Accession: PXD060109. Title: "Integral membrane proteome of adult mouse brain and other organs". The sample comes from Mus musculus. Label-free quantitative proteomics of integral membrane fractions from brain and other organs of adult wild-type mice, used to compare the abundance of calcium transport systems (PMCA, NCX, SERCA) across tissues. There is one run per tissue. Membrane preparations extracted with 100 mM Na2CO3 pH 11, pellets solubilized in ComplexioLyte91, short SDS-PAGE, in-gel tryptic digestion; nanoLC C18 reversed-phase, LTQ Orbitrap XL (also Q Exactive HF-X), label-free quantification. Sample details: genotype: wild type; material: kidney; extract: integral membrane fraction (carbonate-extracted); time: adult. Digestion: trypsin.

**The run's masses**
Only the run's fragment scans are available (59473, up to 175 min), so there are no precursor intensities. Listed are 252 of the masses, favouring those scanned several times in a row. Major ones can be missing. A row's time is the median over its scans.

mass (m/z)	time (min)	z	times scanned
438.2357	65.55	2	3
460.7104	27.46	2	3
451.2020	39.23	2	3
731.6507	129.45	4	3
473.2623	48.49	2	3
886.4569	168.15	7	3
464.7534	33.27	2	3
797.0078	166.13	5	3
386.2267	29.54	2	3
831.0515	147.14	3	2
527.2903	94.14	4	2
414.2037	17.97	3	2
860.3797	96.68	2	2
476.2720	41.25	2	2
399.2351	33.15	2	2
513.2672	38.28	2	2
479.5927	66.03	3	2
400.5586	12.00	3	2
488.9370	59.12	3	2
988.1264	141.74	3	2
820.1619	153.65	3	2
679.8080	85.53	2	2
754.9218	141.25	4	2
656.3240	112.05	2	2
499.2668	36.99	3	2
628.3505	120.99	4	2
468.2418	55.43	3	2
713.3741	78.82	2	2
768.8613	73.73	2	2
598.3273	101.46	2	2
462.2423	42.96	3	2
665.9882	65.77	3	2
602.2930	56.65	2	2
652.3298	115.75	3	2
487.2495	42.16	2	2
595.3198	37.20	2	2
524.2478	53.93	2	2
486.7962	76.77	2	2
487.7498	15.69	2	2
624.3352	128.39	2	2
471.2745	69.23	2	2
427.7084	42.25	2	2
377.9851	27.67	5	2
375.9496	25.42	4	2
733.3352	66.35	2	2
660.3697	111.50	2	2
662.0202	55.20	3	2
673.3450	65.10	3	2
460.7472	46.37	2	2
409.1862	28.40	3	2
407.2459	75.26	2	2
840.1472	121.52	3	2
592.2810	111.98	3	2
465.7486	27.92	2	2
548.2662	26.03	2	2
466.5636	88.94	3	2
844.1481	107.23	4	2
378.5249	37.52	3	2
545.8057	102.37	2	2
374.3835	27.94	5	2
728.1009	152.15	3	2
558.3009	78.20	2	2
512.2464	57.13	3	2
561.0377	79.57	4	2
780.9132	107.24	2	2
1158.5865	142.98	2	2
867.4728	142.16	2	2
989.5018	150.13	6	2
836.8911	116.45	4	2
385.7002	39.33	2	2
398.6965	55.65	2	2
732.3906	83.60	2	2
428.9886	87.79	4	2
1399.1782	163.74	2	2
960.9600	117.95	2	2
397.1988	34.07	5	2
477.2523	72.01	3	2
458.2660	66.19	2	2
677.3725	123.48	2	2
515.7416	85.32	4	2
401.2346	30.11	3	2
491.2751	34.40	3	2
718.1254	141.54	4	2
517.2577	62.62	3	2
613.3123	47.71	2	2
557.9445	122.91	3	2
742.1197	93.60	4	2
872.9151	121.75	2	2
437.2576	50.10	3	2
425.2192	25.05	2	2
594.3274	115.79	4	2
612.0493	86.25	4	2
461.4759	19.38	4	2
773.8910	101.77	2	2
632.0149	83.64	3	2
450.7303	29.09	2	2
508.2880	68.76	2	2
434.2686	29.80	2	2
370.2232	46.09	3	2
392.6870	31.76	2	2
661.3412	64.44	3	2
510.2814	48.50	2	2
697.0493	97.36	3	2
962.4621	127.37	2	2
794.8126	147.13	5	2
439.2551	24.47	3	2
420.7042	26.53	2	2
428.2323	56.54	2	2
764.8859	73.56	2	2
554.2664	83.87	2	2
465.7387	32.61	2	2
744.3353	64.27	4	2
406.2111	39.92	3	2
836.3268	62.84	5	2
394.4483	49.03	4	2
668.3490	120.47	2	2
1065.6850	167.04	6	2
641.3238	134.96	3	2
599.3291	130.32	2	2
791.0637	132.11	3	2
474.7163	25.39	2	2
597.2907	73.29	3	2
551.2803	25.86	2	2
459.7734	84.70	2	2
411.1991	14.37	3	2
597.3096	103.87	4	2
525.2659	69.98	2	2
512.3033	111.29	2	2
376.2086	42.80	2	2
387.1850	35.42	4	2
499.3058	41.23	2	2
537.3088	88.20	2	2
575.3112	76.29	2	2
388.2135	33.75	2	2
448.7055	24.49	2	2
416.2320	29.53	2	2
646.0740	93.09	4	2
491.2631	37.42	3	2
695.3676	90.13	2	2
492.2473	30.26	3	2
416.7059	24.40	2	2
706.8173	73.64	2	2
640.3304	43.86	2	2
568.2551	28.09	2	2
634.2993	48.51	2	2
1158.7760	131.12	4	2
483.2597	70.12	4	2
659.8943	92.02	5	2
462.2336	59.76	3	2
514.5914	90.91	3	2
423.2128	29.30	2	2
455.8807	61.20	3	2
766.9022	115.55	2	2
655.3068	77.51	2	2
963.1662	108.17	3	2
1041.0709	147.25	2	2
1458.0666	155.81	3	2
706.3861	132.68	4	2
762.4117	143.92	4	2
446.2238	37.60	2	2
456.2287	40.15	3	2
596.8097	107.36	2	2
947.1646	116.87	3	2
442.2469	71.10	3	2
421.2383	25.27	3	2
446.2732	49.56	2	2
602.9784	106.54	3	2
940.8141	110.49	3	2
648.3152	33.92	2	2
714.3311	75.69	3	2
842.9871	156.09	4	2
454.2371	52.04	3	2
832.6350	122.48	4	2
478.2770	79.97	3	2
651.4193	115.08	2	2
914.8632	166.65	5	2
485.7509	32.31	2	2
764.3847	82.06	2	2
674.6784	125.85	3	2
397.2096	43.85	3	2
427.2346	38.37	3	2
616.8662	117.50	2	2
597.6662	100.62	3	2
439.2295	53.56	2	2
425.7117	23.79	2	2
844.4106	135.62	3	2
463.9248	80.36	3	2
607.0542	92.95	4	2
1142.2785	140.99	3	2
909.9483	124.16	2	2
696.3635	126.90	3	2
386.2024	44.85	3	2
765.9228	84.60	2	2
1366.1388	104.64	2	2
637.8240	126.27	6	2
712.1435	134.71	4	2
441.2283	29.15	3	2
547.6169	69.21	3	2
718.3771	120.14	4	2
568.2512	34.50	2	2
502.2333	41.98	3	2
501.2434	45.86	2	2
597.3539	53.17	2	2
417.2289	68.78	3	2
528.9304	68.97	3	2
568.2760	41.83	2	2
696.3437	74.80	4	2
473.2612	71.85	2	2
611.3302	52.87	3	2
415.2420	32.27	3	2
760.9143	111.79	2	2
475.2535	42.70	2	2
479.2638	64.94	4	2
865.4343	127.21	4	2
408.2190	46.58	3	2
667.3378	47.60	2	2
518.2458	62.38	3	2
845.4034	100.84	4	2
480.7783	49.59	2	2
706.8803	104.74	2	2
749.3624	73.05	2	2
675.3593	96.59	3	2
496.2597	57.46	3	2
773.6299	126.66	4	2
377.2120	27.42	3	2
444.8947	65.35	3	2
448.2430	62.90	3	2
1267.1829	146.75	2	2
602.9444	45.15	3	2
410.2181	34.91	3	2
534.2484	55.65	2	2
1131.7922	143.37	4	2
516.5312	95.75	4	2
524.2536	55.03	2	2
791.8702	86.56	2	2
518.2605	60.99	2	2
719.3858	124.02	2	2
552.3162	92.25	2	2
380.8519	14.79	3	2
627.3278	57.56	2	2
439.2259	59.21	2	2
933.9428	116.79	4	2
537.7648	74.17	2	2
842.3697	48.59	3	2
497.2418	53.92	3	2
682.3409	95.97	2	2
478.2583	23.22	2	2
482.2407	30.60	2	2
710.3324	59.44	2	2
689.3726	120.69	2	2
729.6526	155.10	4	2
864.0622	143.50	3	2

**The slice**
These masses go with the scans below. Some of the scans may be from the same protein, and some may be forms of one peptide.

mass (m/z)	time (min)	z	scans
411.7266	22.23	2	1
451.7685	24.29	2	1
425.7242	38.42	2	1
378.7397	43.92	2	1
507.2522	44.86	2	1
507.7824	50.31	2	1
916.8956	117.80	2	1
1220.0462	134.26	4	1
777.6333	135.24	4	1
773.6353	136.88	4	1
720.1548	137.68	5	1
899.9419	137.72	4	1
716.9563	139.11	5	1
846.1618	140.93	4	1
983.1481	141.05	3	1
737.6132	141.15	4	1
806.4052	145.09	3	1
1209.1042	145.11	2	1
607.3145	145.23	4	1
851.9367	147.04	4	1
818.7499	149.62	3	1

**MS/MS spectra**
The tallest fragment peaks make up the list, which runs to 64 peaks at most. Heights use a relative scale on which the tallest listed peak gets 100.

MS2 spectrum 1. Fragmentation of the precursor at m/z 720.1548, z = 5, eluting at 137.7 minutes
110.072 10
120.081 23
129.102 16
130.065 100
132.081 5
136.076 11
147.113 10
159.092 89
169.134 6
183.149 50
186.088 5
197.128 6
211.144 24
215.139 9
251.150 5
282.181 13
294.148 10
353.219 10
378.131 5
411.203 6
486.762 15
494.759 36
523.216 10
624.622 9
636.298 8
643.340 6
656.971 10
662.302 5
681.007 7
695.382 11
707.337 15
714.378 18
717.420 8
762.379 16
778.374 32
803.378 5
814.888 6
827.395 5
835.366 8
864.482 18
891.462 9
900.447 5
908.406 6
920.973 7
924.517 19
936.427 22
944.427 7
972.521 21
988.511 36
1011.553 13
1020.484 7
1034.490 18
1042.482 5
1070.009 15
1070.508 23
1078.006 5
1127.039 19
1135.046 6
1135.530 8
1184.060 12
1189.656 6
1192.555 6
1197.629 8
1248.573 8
Plausible peptides: {"SKDFRDYLMSTHFWGPVANWGLPIAAINDM[+15.9949]K": "99%"}
From: Mitochondrial pyruvate carrier 1 (Mpc1, P63030)
Peak labels: 159.092 immonium W, 183.149 internal-LP-CO, 988.511 y9, 494.759 y9^2, 778.374 y7, 211.144 internal-LP, 120.081 immonium F, 1070.508 b18^2 M+1, 936.427 b15^2, 924.517 y9-CH4SO, 1127.039 b19^2, 714.378 y7-CH4SO, 1034.490 b17^2, 129.102 y1-H2O, 1070.009 b18^2, 707.337 y6, 282.181 internal-PIA, 136.076 immonium Y, 294.148 y2, 110.072 immonium H, 353.219 internal-PIAA, 523.216 y4, 147.113 y1, 656.971 b16^3, 891.462 y8, 624.622 b15^3, 636.298 y5, 1248.573 b21^2, 197.128 internal-PV, 169.134 internal-PV-CO, 643.340 y6-CH4SO, 186.088 internal-AN

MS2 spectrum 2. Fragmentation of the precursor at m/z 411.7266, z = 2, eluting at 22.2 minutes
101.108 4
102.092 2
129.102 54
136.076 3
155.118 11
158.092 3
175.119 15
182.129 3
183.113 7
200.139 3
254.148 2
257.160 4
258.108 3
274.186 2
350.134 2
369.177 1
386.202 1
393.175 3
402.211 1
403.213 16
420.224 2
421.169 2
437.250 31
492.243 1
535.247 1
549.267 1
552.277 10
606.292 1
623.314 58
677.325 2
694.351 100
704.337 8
Plausible peptides: {"KAADYVR": "99%"}
From: Mitochondrial pyruvate carrier 1 (Mpc1, P63030)
Peak labels: 694.351 y6, 623.314 y5, 437.250 y3, 403.213 parent-NH3^2, 175.119 y1, 552.277 y4, 183.113 b2-NH3, 257.160 y2-NH3, 101.108 a1, 182.129 b2-H2O, 258.108 internal-AAD, 158.092 y1-NH3, 136.076 immonium Y, 200.139 b2, 350.134 internal-ADY, 421.169 internal-AADY, 274.186 y2, 420.224 y3-NH3, 677.325 y6-NH3, 254.148 b3-NH3, 386.202 b4, 549.267 b5, 535.247 y4-NH3, 606.292 y5-NH3, 369.177 b4-NH3

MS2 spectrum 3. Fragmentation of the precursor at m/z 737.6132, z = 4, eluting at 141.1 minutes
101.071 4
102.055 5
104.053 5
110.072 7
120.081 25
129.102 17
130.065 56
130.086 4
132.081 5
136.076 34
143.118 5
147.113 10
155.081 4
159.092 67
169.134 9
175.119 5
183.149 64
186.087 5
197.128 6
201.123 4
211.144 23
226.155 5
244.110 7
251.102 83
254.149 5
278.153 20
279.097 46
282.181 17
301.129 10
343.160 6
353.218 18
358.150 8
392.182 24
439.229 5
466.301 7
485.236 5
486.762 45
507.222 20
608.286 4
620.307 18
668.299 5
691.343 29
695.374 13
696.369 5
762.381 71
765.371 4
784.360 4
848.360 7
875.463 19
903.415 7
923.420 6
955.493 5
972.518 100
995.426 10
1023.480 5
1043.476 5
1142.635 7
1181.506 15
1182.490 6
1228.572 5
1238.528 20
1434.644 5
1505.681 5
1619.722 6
Plausible peptides: {"DYLMSTHFWGPVANWGLPIAAINDMK": "99%"}
From: Mitochondrial pyruvate carrier 1 (Mpc1, P63030)
Peak labels: 972.518 y9, 251.102 a2, 762.381 y7, 159.092 immonium W, 183.149 internal-LP-CO, 279.097 b2, 486.762 y9^2, 136.076 immonium Y, 691.343 y6, 120.081 immonium F, 392.182 b3, 211.144 internal-LP, 1238.528 b10, 507.222 y4, 278.153 y2, 875.463 y8, 353.218 internal-PIAA, 620.307 y5, 282.181 internal-PIA, 129.102 y1-H2O, 1181.506 b9, 301.129 internal-NW, 147.113 y1, 995.426 b8, 169.134 internal-PV-CO, 358.150 internal-NWG, 110.072 immonium H, 903.415 b15^2, 244.110 internal-WG, 466.301 internal-PIAAI, 848.360 b7, 1619.722 b14, 197.128 internal-PV, 343.160 internal-IND, 1434.644 b12, 186.087 internal-AN, 1505.681 b13, 104.053 immonium M, 254.149 internal-GPV, 955.493 y9-NH3, 668.299 b11^2, 155.081 internal-GP, 130.086 y1-NH3

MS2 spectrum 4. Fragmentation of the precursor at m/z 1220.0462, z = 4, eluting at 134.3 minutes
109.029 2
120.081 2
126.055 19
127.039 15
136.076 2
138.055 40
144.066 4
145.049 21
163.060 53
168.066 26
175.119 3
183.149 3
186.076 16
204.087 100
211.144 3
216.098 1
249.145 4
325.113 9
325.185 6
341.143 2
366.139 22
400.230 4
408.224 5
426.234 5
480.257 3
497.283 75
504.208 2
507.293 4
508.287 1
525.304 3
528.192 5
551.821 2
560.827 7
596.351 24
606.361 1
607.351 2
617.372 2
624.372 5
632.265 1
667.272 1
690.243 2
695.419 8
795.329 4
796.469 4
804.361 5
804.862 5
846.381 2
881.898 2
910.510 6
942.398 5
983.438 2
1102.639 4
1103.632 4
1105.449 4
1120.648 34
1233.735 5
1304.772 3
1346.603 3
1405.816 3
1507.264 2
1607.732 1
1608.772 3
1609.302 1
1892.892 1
Plausible peptides: unknown

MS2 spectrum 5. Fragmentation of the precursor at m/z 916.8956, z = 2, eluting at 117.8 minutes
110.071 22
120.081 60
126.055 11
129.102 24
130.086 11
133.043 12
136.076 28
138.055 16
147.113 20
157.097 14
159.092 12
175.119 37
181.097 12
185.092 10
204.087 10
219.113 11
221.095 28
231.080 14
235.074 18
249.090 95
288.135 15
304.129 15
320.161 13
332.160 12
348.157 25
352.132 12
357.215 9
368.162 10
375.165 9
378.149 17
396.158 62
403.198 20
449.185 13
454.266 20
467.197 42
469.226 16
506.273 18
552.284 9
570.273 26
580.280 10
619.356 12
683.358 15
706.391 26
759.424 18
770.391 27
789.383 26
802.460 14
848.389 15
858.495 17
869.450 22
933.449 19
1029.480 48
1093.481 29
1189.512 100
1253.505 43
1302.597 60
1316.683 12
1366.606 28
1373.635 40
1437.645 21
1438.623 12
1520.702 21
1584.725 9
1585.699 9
Plausible peptides: {"M[+15.9949]TFALC[+57.0215]C[+57.0215]YSLTFM[+15.9949]R": "99%"}
From: Mitochondrial pyruvate carrier 1 (Mpc1, P63030)
Peak labels: 1189.512 y9-CH4SO, 249.090 b2, 396.158 b3, 120.081 immonium F, 1302.597 y10-CH4SO, 1029.480 y8-CH4SO, 1253.505 y9, 467.197 b4, 1373.635 y11-CH4SO, 175.119 y1, 1093.481 y8, 136.076 immonium Y, 221.095 a2, 1366.606 y10, 770.391 y6, 706.391 y6-CH4SO, 570.273 y4, 869.450 y7-CH4SO, 1437.645 y11, 1520.702 y12-CH4SO, 403.198 b4-CH4SO, 933.449 y7, 506.273 y4-CH4SO, 378.149 b3-H2O, 469.226 y3, 683.358 y5, 231.080 b2-H2O, 449.185 b4-H2O, 320.161 internal-TFA, 133.043 immonium C(cam), 619.356 y5-CH4SO, 332.160 b3-CH4SO, 219.113 internal-FA, 580.280 b5, 185.092 b2-CH4SO, 368.162 a3, 552.284 a5, 1584.725 y12

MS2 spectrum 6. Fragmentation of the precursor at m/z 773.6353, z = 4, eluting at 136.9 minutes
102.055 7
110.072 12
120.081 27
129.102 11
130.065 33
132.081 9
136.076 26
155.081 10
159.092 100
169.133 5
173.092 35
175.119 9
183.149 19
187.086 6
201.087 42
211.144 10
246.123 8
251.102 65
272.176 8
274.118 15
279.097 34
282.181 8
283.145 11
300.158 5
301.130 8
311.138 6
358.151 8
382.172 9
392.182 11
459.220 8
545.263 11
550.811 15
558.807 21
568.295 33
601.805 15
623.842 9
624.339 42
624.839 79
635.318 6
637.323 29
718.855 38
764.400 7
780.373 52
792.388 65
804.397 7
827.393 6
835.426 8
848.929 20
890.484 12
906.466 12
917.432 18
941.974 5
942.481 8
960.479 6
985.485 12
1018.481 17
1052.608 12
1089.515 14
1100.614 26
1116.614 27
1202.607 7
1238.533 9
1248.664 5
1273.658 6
Against scan 3, this peptide measures about 144.09 Da heavier. Recurring here: that scan's b2, b3 and b10. Moved by the same mass, divided by the ion's charge: that scan's y5 to 764.400 (y6 here), y6 to 835.426 (y7 here), y7 to 906.466 (y8 here), y9 to 1116.614 (y10 here), y9^2 to 558.807 (y10^2 here).
Plausible peptides: {"DYLMSTHFWGPVANWGLPIAAINDM[+15.9949]KK": "85%"}
From: Mitochondrial pyruvate carrier 1 (Mpc1, P63030)
Peak labels: 159.092 immonium W, 251.102 a2, 279.097 b2, 120.081 immonium F, 1116.614 y10, 136.076 immonium Y, 558.807 y10^2, 906.466 y8, 110.072 immonium H, 1052.608 y10-CH4SO, 392.182 b3, 129.102 y1-H2O, 1238.533 b10, 835.426 y7, 358.151 internal-NWG, 282.181 internal-PIA, 764.400 y6
Another precursor seems to contribute: AEVDTFMFEGHDTTASGVSWIFYALATHPDHQQR, 5+, precursor 773.76. Ions: 175.119 y1, 201.087 b2, 300.158 b3, 568.295 y4, 780.373 y6, 917.432 y7, 1018.481 y8, 1089.515 y9, 1202.607 y10

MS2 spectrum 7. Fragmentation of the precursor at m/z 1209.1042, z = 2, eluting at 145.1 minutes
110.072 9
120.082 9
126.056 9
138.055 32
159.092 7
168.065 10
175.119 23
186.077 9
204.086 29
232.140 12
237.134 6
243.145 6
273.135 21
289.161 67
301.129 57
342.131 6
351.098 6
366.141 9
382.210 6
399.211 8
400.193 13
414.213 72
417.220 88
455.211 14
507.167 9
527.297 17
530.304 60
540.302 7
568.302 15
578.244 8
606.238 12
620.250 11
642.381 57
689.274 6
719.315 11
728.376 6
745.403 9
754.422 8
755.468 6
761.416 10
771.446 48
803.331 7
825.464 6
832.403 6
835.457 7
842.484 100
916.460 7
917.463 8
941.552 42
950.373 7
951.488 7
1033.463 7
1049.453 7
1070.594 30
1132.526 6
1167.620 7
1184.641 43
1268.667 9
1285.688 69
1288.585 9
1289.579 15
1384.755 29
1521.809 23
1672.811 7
Plausible peptides: {"NWLLFAC[+47.9847]HVTNEVAQLIQGGR": "90%"}
From: Mitochondrial pyruvate carrier 1 (Mpc1, P63030)
Peak labels: 842.484 y8, 417.220 y4, 414.213 b3, 1285.688 y12, 289.161 y3, 530.304 y5, 301.129 b2, 771.446 y7, 1184.641 y11, 941.552 y9, 1070.594 y10, 1384.755 y13, 175.119 y1, 1521.809 y14, 273.135 a2, 527.297 b4, 400.193 y4-NH3, 232.140 y2, 761.416 y14^2, 745.403 b6, 1268.667 y12-NH3, 110.072 immonium H, 120.082 immonium F, 507.167 internal-FAC[+47.9847]H, 754.422 y7-NH3, 399.211 y4-H2O, 1672.811 y15, 1033.463 b8, 1167.620 y11-NH3, 159.092 immonium W, 1132.526 b9, 237.134 internal-HV, 728.376 b6-NH3, 825.464 y8-NH3

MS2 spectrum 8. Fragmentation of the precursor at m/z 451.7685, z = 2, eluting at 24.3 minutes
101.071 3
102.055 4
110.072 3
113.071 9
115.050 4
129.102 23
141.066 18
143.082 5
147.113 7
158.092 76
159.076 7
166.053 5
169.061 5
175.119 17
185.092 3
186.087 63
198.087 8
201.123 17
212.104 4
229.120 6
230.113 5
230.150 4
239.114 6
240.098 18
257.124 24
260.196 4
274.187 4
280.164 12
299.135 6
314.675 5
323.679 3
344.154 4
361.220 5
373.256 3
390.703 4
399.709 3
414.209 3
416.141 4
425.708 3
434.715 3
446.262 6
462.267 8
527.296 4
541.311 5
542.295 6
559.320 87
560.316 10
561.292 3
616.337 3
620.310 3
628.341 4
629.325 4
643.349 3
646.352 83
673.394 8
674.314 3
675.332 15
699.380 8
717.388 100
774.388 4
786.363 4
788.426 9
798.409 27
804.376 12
Plausible peptides: none found

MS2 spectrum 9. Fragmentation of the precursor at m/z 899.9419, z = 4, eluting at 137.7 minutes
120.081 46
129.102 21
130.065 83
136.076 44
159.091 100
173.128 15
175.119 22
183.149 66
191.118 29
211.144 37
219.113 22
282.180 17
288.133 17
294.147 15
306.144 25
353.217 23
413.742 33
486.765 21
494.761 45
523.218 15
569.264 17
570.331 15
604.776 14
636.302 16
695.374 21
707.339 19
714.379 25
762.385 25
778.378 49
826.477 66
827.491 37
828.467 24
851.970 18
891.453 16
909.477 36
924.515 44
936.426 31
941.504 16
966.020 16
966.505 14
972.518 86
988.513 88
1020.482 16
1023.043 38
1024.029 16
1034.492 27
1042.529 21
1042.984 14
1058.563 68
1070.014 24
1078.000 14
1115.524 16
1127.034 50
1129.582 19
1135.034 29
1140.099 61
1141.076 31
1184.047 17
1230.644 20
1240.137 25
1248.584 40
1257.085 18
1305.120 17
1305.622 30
Same neutral mass as scan 1, in a different charge state and at about the same time. The peaks in common include scan 1's y2, y4, y5, y6, y7, y8, y9 and y9^2.
Plausible peptides: {"SKDFRDYLMSTHFWGPVANWGLPIAAINDM[+15.9949]K": "90%"}
From: Mitochondrial pyruvate carrier 1 (Mpc1, P63030)
Peak labels: 159.091 immonium W, 988.513 y9, 1127.034 b19^2, 778.378 y7, 120.081 immonium F, 494.761 y9^2, 136.076 immonium Y, 924.515 y9-CH4SO, 1248.584 b21^2, 936.426 b15^2, 1305.622 b22^2 M+1, 1034.492 b17^2, 714.379 y7-CH4SO, 1070.014 b18^2, 353.217 internal-PIAA, 129.102 y1-H2O, 707.339 y6, 282.180 internal-PIA, 1305.120 b22^2, 891.453 y8, 636.302 y5, 294.147 y2, 523.218 y4

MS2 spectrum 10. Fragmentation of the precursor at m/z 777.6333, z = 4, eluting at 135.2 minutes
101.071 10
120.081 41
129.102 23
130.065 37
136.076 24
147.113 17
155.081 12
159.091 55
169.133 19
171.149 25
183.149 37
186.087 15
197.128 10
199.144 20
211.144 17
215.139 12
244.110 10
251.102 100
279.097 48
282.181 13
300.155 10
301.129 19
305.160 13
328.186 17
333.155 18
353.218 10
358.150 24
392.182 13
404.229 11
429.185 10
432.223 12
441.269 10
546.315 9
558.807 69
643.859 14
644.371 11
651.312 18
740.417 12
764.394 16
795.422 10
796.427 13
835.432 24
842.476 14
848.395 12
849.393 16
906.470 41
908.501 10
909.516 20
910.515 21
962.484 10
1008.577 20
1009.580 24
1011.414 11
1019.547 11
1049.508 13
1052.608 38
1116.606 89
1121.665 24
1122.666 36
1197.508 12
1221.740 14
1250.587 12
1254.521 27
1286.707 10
Relative to scan 6, the neutral mass is about 15.99 Da heavier. Recurring here: scan 6's b2, b3, y6, y7, y8, y10 and y10^2. Shifted by that mass: scan 6's b10 to 1254.521.
Plausible peptides: {"DYLM[+15.9949]STHFWGPVANWGLPIAAINDM[+15.9949]KK": "99%"}
From: Mitochondrial pyruvate carrier 1 (Mpc1, P63030)
Peak labels: 251.102 a2, 1116.606 y10, 558.807 y10^2, 159.091 immonium W, 279.097 b2, 906.470 y8, 120.081 immonium F, 1052.608 y10-CH4SO, 183.149 internal-LP-CO, 1254.521 b10, 136.076 immonium Y, 358.150 internal-NWG, 835.432 y7, 129.102 y1-H2O, 169.133 internal-PV-CO, 301.129 internal-NW, 651.312 y5, 147.113 y1, 211.144 internal-LP, 764.394 y6, 186.087 internal-AN, 643.859 y12^2, 842.476 y8-CH4SO, 392.182 b3, 282.181 internal-PIA, 1197.508 b9, 155.081 internal-GP, 1011.414 b8, 404.229 y3-H2O, 1019.547 y9, 197.128 internal-PV, 353.218 internal-PIAA, 1286.707 y12, 429.185 internal-ANWG

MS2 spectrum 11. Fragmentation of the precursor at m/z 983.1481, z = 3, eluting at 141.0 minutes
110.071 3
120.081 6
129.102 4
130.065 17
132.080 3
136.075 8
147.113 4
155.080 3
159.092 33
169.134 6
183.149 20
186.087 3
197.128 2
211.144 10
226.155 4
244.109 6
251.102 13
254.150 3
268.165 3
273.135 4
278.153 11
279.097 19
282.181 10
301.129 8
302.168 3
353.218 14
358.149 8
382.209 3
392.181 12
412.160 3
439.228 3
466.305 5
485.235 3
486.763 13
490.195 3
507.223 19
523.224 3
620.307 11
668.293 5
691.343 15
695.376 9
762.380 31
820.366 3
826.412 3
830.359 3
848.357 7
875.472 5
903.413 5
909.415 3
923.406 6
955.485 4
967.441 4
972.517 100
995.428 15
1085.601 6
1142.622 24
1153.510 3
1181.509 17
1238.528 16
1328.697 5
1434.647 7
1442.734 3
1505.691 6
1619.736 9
Same neutral mass as scan 3, in a different charge state and at about the same time. Shared peaks include scan 3's y2, y4, y5, y6, y7, y8, y9 and y9^2.
Plausible peptides: {"DYLMSTHFWGPVANWGLPIAAINDMK": "99%"}
From: Mitochondrial pyruvate carrier 1 (Mpc1, P63030)
Peak labels: 972.517 y9, 159.092 immonium W, 762.380 y7, 1142.622 y11, 183.149 internal-LP-CO, 507.223 y4, 279.097 b2, 1181.509 b9, 1238.528 b10, 691.343 y6, 995.428 b8, 353.218 internal-PIAA, 251.102 a2, 486.763 y9^2, 392.181 b3, 620.307 y5, 278.153 y2, 211.144 internal-LP, 282.181 internal-PIA, 1619.736 b14, 358.149 internal-NWG, 301.129 internal-NW, 136.075 immonium Y, 1434.647 b12, 848.357 b7, 1505.691 b13, 169.134 internal-PV-CO, 923.406 b16-NH3^2, 120.081 immonium F, 244.109 internal-WG, 1085.601 y10, 668.293 b11^2, 875.472 y8, 1328.697 y12, 903.413 b15^2, 466.305 internal-PIAAI, 955.485 y9-NH3, 129.102 y1-H2O, 273.135 internal-NW-CO, 147.113 y1, 155.080 internal-GP, 1153.510 a9, 110.071 immonium H, 268.165 internal-PVA, 1442.734 y13, 382.209 internal-PVAN, 254.150 internal-GPV, 820.366 a7, 523.224 b4, 490.195 y4-NH3, 186.087 internal-AN, 197.128 internal-PV

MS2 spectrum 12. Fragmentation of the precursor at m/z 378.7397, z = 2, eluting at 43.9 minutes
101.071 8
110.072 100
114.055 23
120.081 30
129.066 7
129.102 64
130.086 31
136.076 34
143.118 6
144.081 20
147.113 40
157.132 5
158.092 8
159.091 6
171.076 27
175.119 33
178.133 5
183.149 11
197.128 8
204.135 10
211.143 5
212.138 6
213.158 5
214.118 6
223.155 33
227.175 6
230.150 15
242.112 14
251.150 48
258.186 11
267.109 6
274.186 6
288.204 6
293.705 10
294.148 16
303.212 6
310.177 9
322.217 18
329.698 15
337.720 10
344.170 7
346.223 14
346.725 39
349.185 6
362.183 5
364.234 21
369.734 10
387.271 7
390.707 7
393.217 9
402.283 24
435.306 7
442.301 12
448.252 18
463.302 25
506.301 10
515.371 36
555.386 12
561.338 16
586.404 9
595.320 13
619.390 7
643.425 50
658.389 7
Plausible peptides: {"[+42.0106]-AGALVRK": "99%"}
From: Mitochondrial pyruvate carrier 1 (Mpc1, P63030)
Peak labels: 129.102 y1-H2O, 643.425 y6, 147.113 y1, 515.371 y4, 130.086 y1-NH3, 171.076 b2, 402.283 y3, 114.055 b1, 322.217 y6^2, 242.112 b3, 258.186 y4^2, 369.734 parent-H2O^2, 293.705 y5^2, 586.404 y5, 303.212 y2, 214.118 a3

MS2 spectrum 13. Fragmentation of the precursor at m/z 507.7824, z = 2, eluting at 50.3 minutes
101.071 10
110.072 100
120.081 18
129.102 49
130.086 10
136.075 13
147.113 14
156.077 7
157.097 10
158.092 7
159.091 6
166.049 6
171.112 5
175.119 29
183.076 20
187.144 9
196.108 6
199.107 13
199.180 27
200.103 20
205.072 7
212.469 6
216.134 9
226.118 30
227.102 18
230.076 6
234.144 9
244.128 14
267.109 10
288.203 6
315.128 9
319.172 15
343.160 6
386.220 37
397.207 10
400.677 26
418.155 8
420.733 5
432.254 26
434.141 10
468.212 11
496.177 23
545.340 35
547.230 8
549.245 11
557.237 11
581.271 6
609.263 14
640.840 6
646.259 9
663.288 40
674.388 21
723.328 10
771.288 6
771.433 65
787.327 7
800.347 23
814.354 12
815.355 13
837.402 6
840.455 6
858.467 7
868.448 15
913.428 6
Plausible peptides: {"[+27.9949]-KSPEIISGR": "75%", "K[+27.9949]SPEIISGR": "10%"}
From: Mitochondrial pyruvate carrier 1 (Mpc1, P63030)
Peak labels, taking the likeliest candidate: 771.433 y7, 129.102 a1, 386.220 y7^2, 545.340 y5, 226.118 b2-H2O, 175.119 y1, 432.254 y4, 674.388 y6, 227.102 b2-NH3, 319.172 y3, 244.128 b2, 157.097 b1, 216.134 a2, 858.467 y8, 158.092 y1-NH3, 840.455 b8, 420.733 b8^2

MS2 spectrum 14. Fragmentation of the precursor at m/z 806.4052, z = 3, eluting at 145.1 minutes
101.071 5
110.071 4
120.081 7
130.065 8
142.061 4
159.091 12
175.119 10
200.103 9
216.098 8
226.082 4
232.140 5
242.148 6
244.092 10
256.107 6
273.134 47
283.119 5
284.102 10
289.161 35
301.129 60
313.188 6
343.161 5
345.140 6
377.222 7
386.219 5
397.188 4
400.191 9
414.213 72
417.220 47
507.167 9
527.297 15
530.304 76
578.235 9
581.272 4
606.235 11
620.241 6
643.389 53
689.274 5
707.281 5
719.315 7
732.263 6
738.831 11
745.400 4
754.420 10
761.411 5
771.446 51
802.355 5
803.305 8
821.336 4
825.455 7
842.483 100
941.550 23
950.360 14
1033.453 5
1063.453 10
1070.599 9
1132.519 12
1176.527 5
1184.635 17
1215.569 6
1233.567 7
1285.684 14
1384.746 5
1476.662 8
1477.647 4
Same neutral mass as scan 7, in a different charge state and at about the same time. Recurring here: that scan's y7, y8, y9, y10, y11, y12, y13 and y14^2.
Plausible peptides: {"NWLLFAC[+47.9847]HVTNEVAQLIQGGR": "90%"}
From: Mitochondrial pyruvate carrier 1 (Mpc1, P63030)
Peak labels: 842.483 y8, 530.304 y5, 414.213 b3, 301.129 b2, 643.389 y6, 771.446 y7, 273.134 a2, 417.220 y4, 289.161 y3, 941.550 y9, 1184.635 y11, 527.297 b4, 1285.684 y12, 159.091 immonium W, 1132.519 b9, 738.831 b12^2, 244.092 internal-NE, 175.119 y1, 284.102 b2-NH3, 754.420 y7-NH3, 200.103 internal-AQ, 1070.599 y10, 507.167 internal-FAC[+47.9847]H, 400.191 y4-NH3, 216.098 internal-TN, 1476.662 b12, 825.455 y8-NH3, 1233.567 b10, 120.081 immonium F, 345.140 internal-TNE, 1215.569 b10-H2O, 242.148 internal-QL, 313.188 internal-AQL, 1033.453 b8, 101.071 immonium Q, 283.119 b2-H2O, 1384.746 y13, 386.219 a3, 761.411 y14^2, 343.161 internal-NEV, 232.140 y2, 110.071 immonium H, 397.188 b3-NH3, 745.400 b6, 226.082 internal-NE-H2O

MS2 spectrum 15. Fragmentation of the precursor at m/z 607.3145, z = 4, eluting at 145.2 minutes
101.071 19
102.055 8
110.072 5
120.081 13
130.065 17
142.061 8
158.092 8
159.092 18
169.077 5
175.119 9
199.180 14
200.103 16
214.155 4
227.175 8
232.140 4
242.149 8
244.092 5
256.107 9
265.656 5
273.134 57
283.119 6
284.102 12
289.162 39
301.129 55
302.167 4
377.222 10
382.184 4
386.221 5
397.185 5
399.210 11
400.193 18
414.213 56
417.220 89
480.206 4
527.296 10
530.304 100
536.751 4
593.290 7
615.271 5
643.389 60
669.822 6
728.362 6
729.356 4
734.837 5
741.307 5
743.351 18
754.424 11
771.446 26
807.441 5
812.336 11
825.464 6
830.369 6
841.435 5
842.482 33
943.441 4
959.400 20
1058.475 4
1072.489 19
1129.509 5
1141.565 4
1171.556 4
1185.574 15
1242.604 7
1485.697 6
Relative to scan 7, this peptide measures about 9.04 Da heavier. The peaks in common include that scan's b4, y1, y2, y3, y4, y5, y7 and y8. Shifted by that mass: that scan's b9 to 1141.565.
Plausible peptides: {"NWLLFAC[+57.0215]HVTNEVAQLIQGGR": "99%"}
From: Mitochondrial pyruvate carrier 1 (Mpc1, P63030)
Peak labels: 530.304 y5, 417.220 y4, 643.389 y6, 273.134 a2, 414.213 b3, 301.129 b2, 289.162 y3, 842.482 y8, 771.446 y7, 101.071 immonium Q, 400.193 y4-NH3, 159.092 immonium W, 743.351 b12^2, 200.103 internal-AQ, 199.180 internal-LL-CO, 120.081 immonium F, 284.102 b2-NH3, 754.424 y7-NH3, 399.210 y4-H2O, 527.296 b4, 175.119 y1, 227.175 internal-LL, 158.092 y1-NH3, 242.149 internal-QL, 102.055 immonium E, 1242.604 b10, 1485.697 b12, 283.119 b2-H2O, 825.464 y8-NH3, 669.822 b11-H2O^2, 734.837 b12-NH3^2, 244.092 internal-NE, 265.656 y5^2, 110.072 immonium H, 397.185 b3-NH3, 1141.565 b9, 214.155 internal-QL-CO, 232.140 y2

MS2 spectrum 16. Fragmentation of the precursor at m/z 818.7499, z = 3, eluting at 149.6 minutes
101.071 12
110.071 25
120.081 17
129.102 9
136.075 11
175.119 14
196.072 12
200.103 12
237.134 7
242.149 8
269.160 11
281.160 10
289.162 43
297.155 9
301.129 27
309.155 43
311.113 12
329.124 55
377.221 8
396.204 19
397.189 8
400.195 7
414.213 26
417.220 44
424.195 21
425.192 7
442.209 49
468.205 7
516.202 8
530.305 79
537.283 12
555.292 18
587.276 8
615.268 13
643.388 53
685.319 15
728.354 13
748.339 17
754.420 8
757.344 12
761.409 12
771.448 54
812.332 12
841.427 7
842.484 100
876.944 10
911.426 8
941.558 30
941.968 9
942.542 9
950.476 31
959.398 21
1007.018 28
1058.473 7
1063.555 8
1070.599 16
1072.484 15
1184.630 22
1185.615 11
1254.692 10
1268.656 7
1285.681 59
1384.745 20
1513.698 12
Relative to scan 15, the neutral mass is about 28.00 Da heavier. Shared peaks include scan 15's y1, y3, y4, y5, y6, y7 and y8. Moved by the same mass, divided by the ion's charge: scan 15's b2 to 329.124, b3 to 442.209, b4 to 555.292, b12 to 1513.698, b12^2 to 757.344.
Plausible peptides: {"[+27.9949]-NWLLFAC[+57.0215]HVTNEVAQLIQGGR": "80%"}
From: Mitochondrial pyruvate carrier 1 (Mpc1, P63030), if the peptide is right
Peak labels: 842.484 y8, 530.305 y5, 1285.681 y12, 329.124 b2, 771.448 y7, 643.388 y6, 442.209 b3, 417.220 y4, 289.162 y3, 950.476 y17^2, 941.558 y9, 1007.018 y18^2, 301.129 a2, 414.213 a3, 110.071 immonium H, 1184.630 y11, 424.195 b3-H2O, 1384.745 y13, 555.292 b4, 120.081 immonium F, 748.339 b12-H2O^2, 1070.599 y10, 175.119 y1, 761.409 y14^2, 537.283 b4-H2O, 1513.698 b12, 200.103 internal-AQ, 101.071 immonium Q, 311.113 b2-H2O, 757.344 b12^2, 876.944 y16^2, 941.968 y17-NH3^2, 242.149 internal-QL, 754.420 y7-NH3, 1063.555 y19^2, 516.202 internal-FAC[+57.0215]H, 400.195 y4-NH3, 1268.656 y12-NH3, 841.427 y15^2, 237.134 internal-HV, 468.205 internal-AC[+57.0215]HV

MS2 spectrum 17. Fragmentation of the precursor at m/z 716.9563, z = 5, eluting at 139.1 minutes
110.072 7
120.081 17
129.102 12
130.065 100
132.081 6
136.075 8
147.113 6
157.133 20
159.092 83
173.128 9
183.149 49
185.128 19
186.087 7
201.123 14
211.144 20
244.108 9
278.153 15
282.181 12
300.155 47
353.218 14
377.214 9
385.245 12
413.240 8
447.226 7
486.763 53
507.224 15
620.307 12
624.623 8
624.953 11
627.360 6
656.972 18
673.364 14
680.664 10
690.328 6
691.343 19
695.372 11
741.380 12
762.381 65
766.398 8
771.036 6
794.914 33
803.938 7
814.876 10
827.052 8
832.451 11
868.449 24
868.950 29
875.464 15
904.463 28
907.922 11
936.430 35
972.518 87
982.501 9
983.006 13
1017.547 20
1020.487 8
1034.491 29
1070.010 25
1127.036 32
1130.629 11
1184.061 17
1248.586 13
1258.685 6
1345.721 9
Against scan 1, this peptide measures about 15.99 Da lighter. The peaks in common include scan 1's b15^2, b15^3, b16^3, b17^2, b18^2, b19^2, b21^2 and y1. Moved by the same mass: that scan's y2 to 278.153, y4 to 507.224, y5 to 620.307, y6 to 691.343, y7 to 762.381.
Plausible peptides: {"SKDFRDYLMSTHFWGPVANWGLPIAAINDMK": "99%"}
From: Mitochondrial pyruvate carrier 1 (Mpc1, P63030)
Peak labels: 972.518 y9, 159.092 immonium W, 762.381 y7, 486.763 y9^2, 183.149 internal-LP-CO, 936.430 b15^2, 1127.036 b19^2, 1034.491 b17^2, 1070.010 b18^2, 157.133 internal-IA-CO, 211.144 internal-LP, 691.343 y6, 185.128 internal-IA, 656.972 b16^3, 120.081 immonium F, 875.464 y8, 507.224 y4, 278.153 y2, 353.218 internal-PIAA, 1248.586 b21^2, 620.307 y5, 129.102 y1-H2O, 282.181 internal-PIA, 907.922 b14^2, 624.953 b15^3 M+1, 814.876 b13^2, 244.108 internal-WG, 624.623 b15^3, 136.075 immonium Y, 110.072 immonium H, 186.087 internal-AN, 147.113 y1

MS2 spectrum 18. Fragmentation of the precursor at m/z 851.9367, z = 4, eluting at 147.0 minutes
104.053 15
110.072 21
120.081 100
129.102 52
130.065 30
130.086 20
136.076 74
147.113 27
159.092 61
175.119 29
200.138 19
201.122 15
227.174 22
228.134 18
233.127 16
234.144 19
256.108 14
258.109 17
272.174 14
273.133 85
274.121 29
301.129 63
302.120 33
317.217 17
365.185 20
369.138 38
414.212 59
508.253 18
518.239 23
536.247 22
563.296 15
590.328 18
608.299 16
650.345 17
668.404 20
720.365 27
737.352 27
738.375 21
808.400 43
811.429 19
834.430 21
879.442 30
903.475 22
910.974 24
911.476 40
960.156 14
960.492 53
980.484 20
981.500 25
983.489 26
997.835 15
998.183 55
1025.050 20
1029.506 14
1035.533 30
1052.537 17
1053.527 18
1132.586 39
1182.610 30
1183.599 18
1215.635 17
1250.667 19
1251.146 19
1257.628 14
Plausible peptides: {"NWLLFAC[+57.0215]HVTNEVAQLIQGGRLINYEMSK": "90%"}
From: Mitochondrial pyruvate carrier 1 (Mpc1, P63030)
Peak labels: 120.081 immonium F, 273.133 a2, 136.076 immonium Y, 301.129 b2, 159.092 immonium W, 414.212 b3, 129.102 y1-H2O, 911.476 y16^2 M+1, 1132.586 y20^2, 1035.533 y27^3, 147.113 y1, 910.974 y16^2, 227.174 internal-LL, 110.072 immonium H, 130.086 y1-NH3, 1025.050 y18^2, 980.484 y8-NH3, 365.185 y3, 234.144 y2, 200.138 internal-IN-CO, 811.429 y14^2, 1250.667 y22^2, 228.134 internal-IN, 201.122 internal-VT, 997.835 y26^3, 104.053 immonium M, 960.156 y25^3

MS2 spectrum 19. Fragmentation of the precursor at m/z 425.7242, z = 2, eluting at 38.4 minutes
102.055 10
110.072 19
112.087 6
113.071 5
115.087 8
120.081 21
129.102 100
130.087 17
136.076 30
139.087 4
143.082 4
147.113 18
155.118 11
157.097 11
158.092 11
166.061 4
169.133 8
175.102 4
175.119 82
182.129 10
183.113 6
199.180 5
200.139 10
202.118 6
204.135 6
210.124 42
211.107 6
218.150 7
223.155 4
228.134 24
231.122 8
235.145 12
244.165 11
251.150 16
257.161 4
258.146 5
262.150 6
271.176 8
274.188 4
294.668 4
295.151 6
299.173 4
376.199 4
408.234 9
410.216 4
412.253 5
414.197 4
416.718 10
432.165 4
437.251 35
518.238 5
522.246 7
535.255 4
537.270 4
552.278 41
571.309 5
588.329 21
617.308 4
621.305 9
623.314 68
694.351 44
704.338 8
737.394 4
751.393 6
Relative to scan 2, the neutral mass is about 28.00 Da heavier. Shared peaks include scan 2's y1, y2, y3, y4, y5 and y6. Moved by the same mass: that scan's b2 to 228.134, b4 to 414.197.
Plausible peptides: {"[+27.9949]-KAADYVR": "85%"}
From: Mitochondrial pyruvate carrier 1 (Mpc1, P63030)
Peak labels: 129.102 a1, 175.119 y1, 623.314 y5, 694.351 y6, 210.124 b2-H2O, 552.278 y4, 437.251 y3, 136.076 immonium Y, 228.134 b2, 157.097 b1, 158.092 y1-NH3, 416.718 parent-H2O^2, 200.139 a2, 115.087 internal-AA-CO, 271.176 a3, 112.087 immonium R-NH3, 211.107 b2-NH3, 299.173 b3, 257.161 y2-NH3, 143.082 internal-AA, 535.255 y4-NH3, 414.197 b4, 274.188 y2

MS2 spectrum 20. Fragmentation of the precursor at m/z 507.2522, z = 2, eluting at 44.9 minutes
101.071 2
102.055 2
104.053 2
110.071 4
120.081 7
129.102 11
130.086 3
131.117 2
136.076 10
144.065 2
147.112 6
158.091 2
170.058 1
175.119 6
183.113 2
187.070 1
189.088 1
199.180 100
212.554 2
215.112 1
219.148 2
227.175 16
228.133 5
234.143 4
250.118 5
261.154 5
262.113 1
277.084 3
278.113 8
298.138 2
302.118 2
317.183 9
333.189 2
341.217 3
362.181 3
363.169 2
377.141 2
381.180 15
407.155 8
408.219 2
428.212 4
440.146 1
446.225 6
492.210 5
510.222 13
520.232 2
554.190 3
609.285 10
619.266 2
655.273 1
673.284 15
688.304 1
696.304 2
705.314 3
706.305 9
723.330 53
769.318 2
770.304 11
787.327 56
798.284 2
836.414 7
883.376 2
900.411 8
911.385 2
Plausible peptides: {"LINYEM[+15.9949]SK": "99%"}
From: Mitochondrial pyruvate carrier 1 (Mpc1, P63030)
Peak labels: 199.180 a2, 787.327 y6, 723.330 y6-CH4SO, 227.175 b2, 381.180 y3, 673.284 y5, 510.222 y4, 770.304 y6-NH3, 129.102 y1-H2O, 609.285 y5-CH4SO, 136.076 immonium Y, 317.183 y3-CH4SO, 278.113 internal-NY, 900.411 y7, 407.155 internal-NYE, 836.414 y7-CH4SO, 446.225 y4-CH4SO, 147.112 y1, 250.118 internal-NY-CO, 492.210 y4-H2O, 228.133 internal-IN, 234.143 y2, 130.086 y1-NH3, 554.190 internal-NYEM[+15.9949], 341.217 b3, 277.084 internal-EM[+15.9949], 769.318 y6-H2O, 102.055 immonium E, 883.376 y7-NH3, 363.169 y3-H2O, 104.053 immonium M, 440.146 internal-YEM[+15.9949], 655.273 y5-H2O

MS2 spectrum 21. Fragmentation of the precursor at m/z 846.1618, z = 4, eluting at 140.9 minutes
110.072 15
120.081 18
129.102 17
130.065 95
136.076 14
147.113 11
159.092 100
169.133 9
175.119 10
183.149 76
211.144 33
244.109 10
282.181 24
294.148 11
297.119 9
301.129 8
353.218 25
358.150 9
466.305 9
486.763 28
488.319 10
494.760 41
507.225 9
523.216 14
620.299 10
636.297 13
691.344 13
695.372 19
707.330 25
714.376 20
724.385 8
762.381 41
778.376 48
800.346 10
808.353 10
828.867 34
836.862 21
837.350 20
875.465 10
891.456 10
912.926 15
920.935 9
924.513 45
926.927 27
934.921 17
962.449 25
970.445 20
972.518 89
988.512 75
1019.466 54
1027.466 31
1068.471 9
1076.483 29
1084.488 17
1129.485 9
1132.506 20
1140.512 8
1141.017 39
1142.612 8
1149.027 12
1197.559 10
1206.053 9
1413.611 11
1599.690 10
Compared with scan 1, the neutral mass is about 215.12 Da lighter. The peaks in common include that scan's y2, y4, y5, y6, y7, y8, y9 and y9^2. Shifted by that mass, divided by the ion's charge: that scan's b15^2 to 828.867 (b13^2 here), b17^2 to 926.927 (b15^2 here), b18^2 to 962.449 (b16^2 here), b19^2 to 1019.466 (b17^2 here), b21^2 to 1141.017 (b19^2 here).
Plausible peptides: {"DFRDYLMSTHFWGPVANWGLPIAAINDM[+15.9949]K": "99%"}
From: Mitochondrial pyruvate carrier 1 (Mpc1, P63030)
Peak labels: 159.092 immonium W, 183.149 internal-LP-CO, 988.512 y9, 1019.466 b17^2, 778.376 y7, 924.513 y9-CH4SO, 494.760 y9^2, 1141.017 b19^2, 828.867 b13^2, 211.144 internal-LP, 926.927 b15^2, 353.218 internal-PIAA, 707.330 y6, 962.449 b16^2, 282.181 internal-PIA, 714.376 y7-CH4SO, 1132.506 b19-NH3^2, 120.081 immonium F, 129.102 y1-H2O, 110.072 immonium H, 136.076 immonium Y, 523.216 y4, 636.297 y5, 294.148 y2, 147.113 y1, 1413.611 b11, 1197.559 b20^2, 891.456 y8, 800.346 b12^2, 1599.690 b12, 244.109 internal-WG, 358.150 internal-NWG, 1129.485 b9, 466.305 internal-PIAAI, 301.129 internal-NW

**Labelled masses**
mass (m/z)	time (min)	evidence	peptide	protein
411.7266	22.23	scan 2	KAADYVR	Mpc1
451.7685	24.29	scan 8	unknown	-
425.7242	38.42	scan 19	[+27.9949]-KAADYVR	Mpc1
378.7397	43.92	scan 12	[+42.0106]-AGALVRK	Mpc1
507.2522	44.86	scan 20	LINYEM[+15.9949]SK	Mpc1
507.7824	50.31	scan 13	[+27.9949]-KSPEIISGR (site uncertain)	Mpc1
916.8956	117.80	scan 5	M[+15.9949]TFALC[+57.0215]C[+57.0215]YSLTFM[+15.9949]R	Mpc1
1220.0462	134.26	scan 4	unknown	-
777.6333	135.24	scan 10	DYLM[+15.9949]STHFWGPVANWGLPIAAINDM[+15.9949]KK	Mpc1
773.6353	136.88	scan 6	DYLMSTHFWGPVANWGLPIAAINDM[+15.9949]KK	Mpc1
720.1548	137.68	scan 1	SKDFRDYLMSTHFWGPVANWGLPIAAINDM[+15.9949]K	Mpc1
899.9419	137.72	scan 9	SKDFRDYLMSTHFWGPVANWGLPIAAINDM[+15.9949]K	Mpc1
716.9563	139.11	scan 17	SKDFRDYLMSTHFWGPVANWGLPIAAINDMK	Mpc1
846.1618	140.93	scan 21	DFRDYLMSTHFWGPVANWGLPIAAINDM[+15.9949]K	Mpc1
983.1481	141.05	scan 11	DYLMSTHFWGPVANWGLPIAAINDMK	Mpc1
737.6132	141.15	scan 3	DYLMSTHFWGPVANWGLPIAAINDMK	Mpc1
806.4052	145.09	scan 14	NWLLFAC[+47.9847]HVTNEVAQLIQGGR	Mpc1
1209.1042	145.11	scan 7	NWLLFAC[+47.9847]HVTNEVAQLIQGGR	Mpc1
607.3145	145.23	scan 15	NWLLFAC[+57.0215]HVTNEVAQLIQGGR	Mpc1
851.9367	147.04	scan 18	NWLLFAC[+57.0215]HVTNEVAQLIQGGRLINYEMSK	Mpc1
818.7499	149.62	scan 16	[+27.9949]-NWLLFAC[+57.0215]HVTNEVAQLIQGGR (uncertain)	Mpc1, if the peptide is right

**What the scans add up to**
- Scans 1, 2, 3, 5, 6, 7, 9, 10, 11, 12, 13, 14, 15, 17, 18, 19, 20 and 21: 11 peptides of Mitochondrial pyruvate carrier 1 (Mpc1, P63030). These scans cover residues 2-68 and 77-105 of its 109 residues. Scan 16 may belong here too.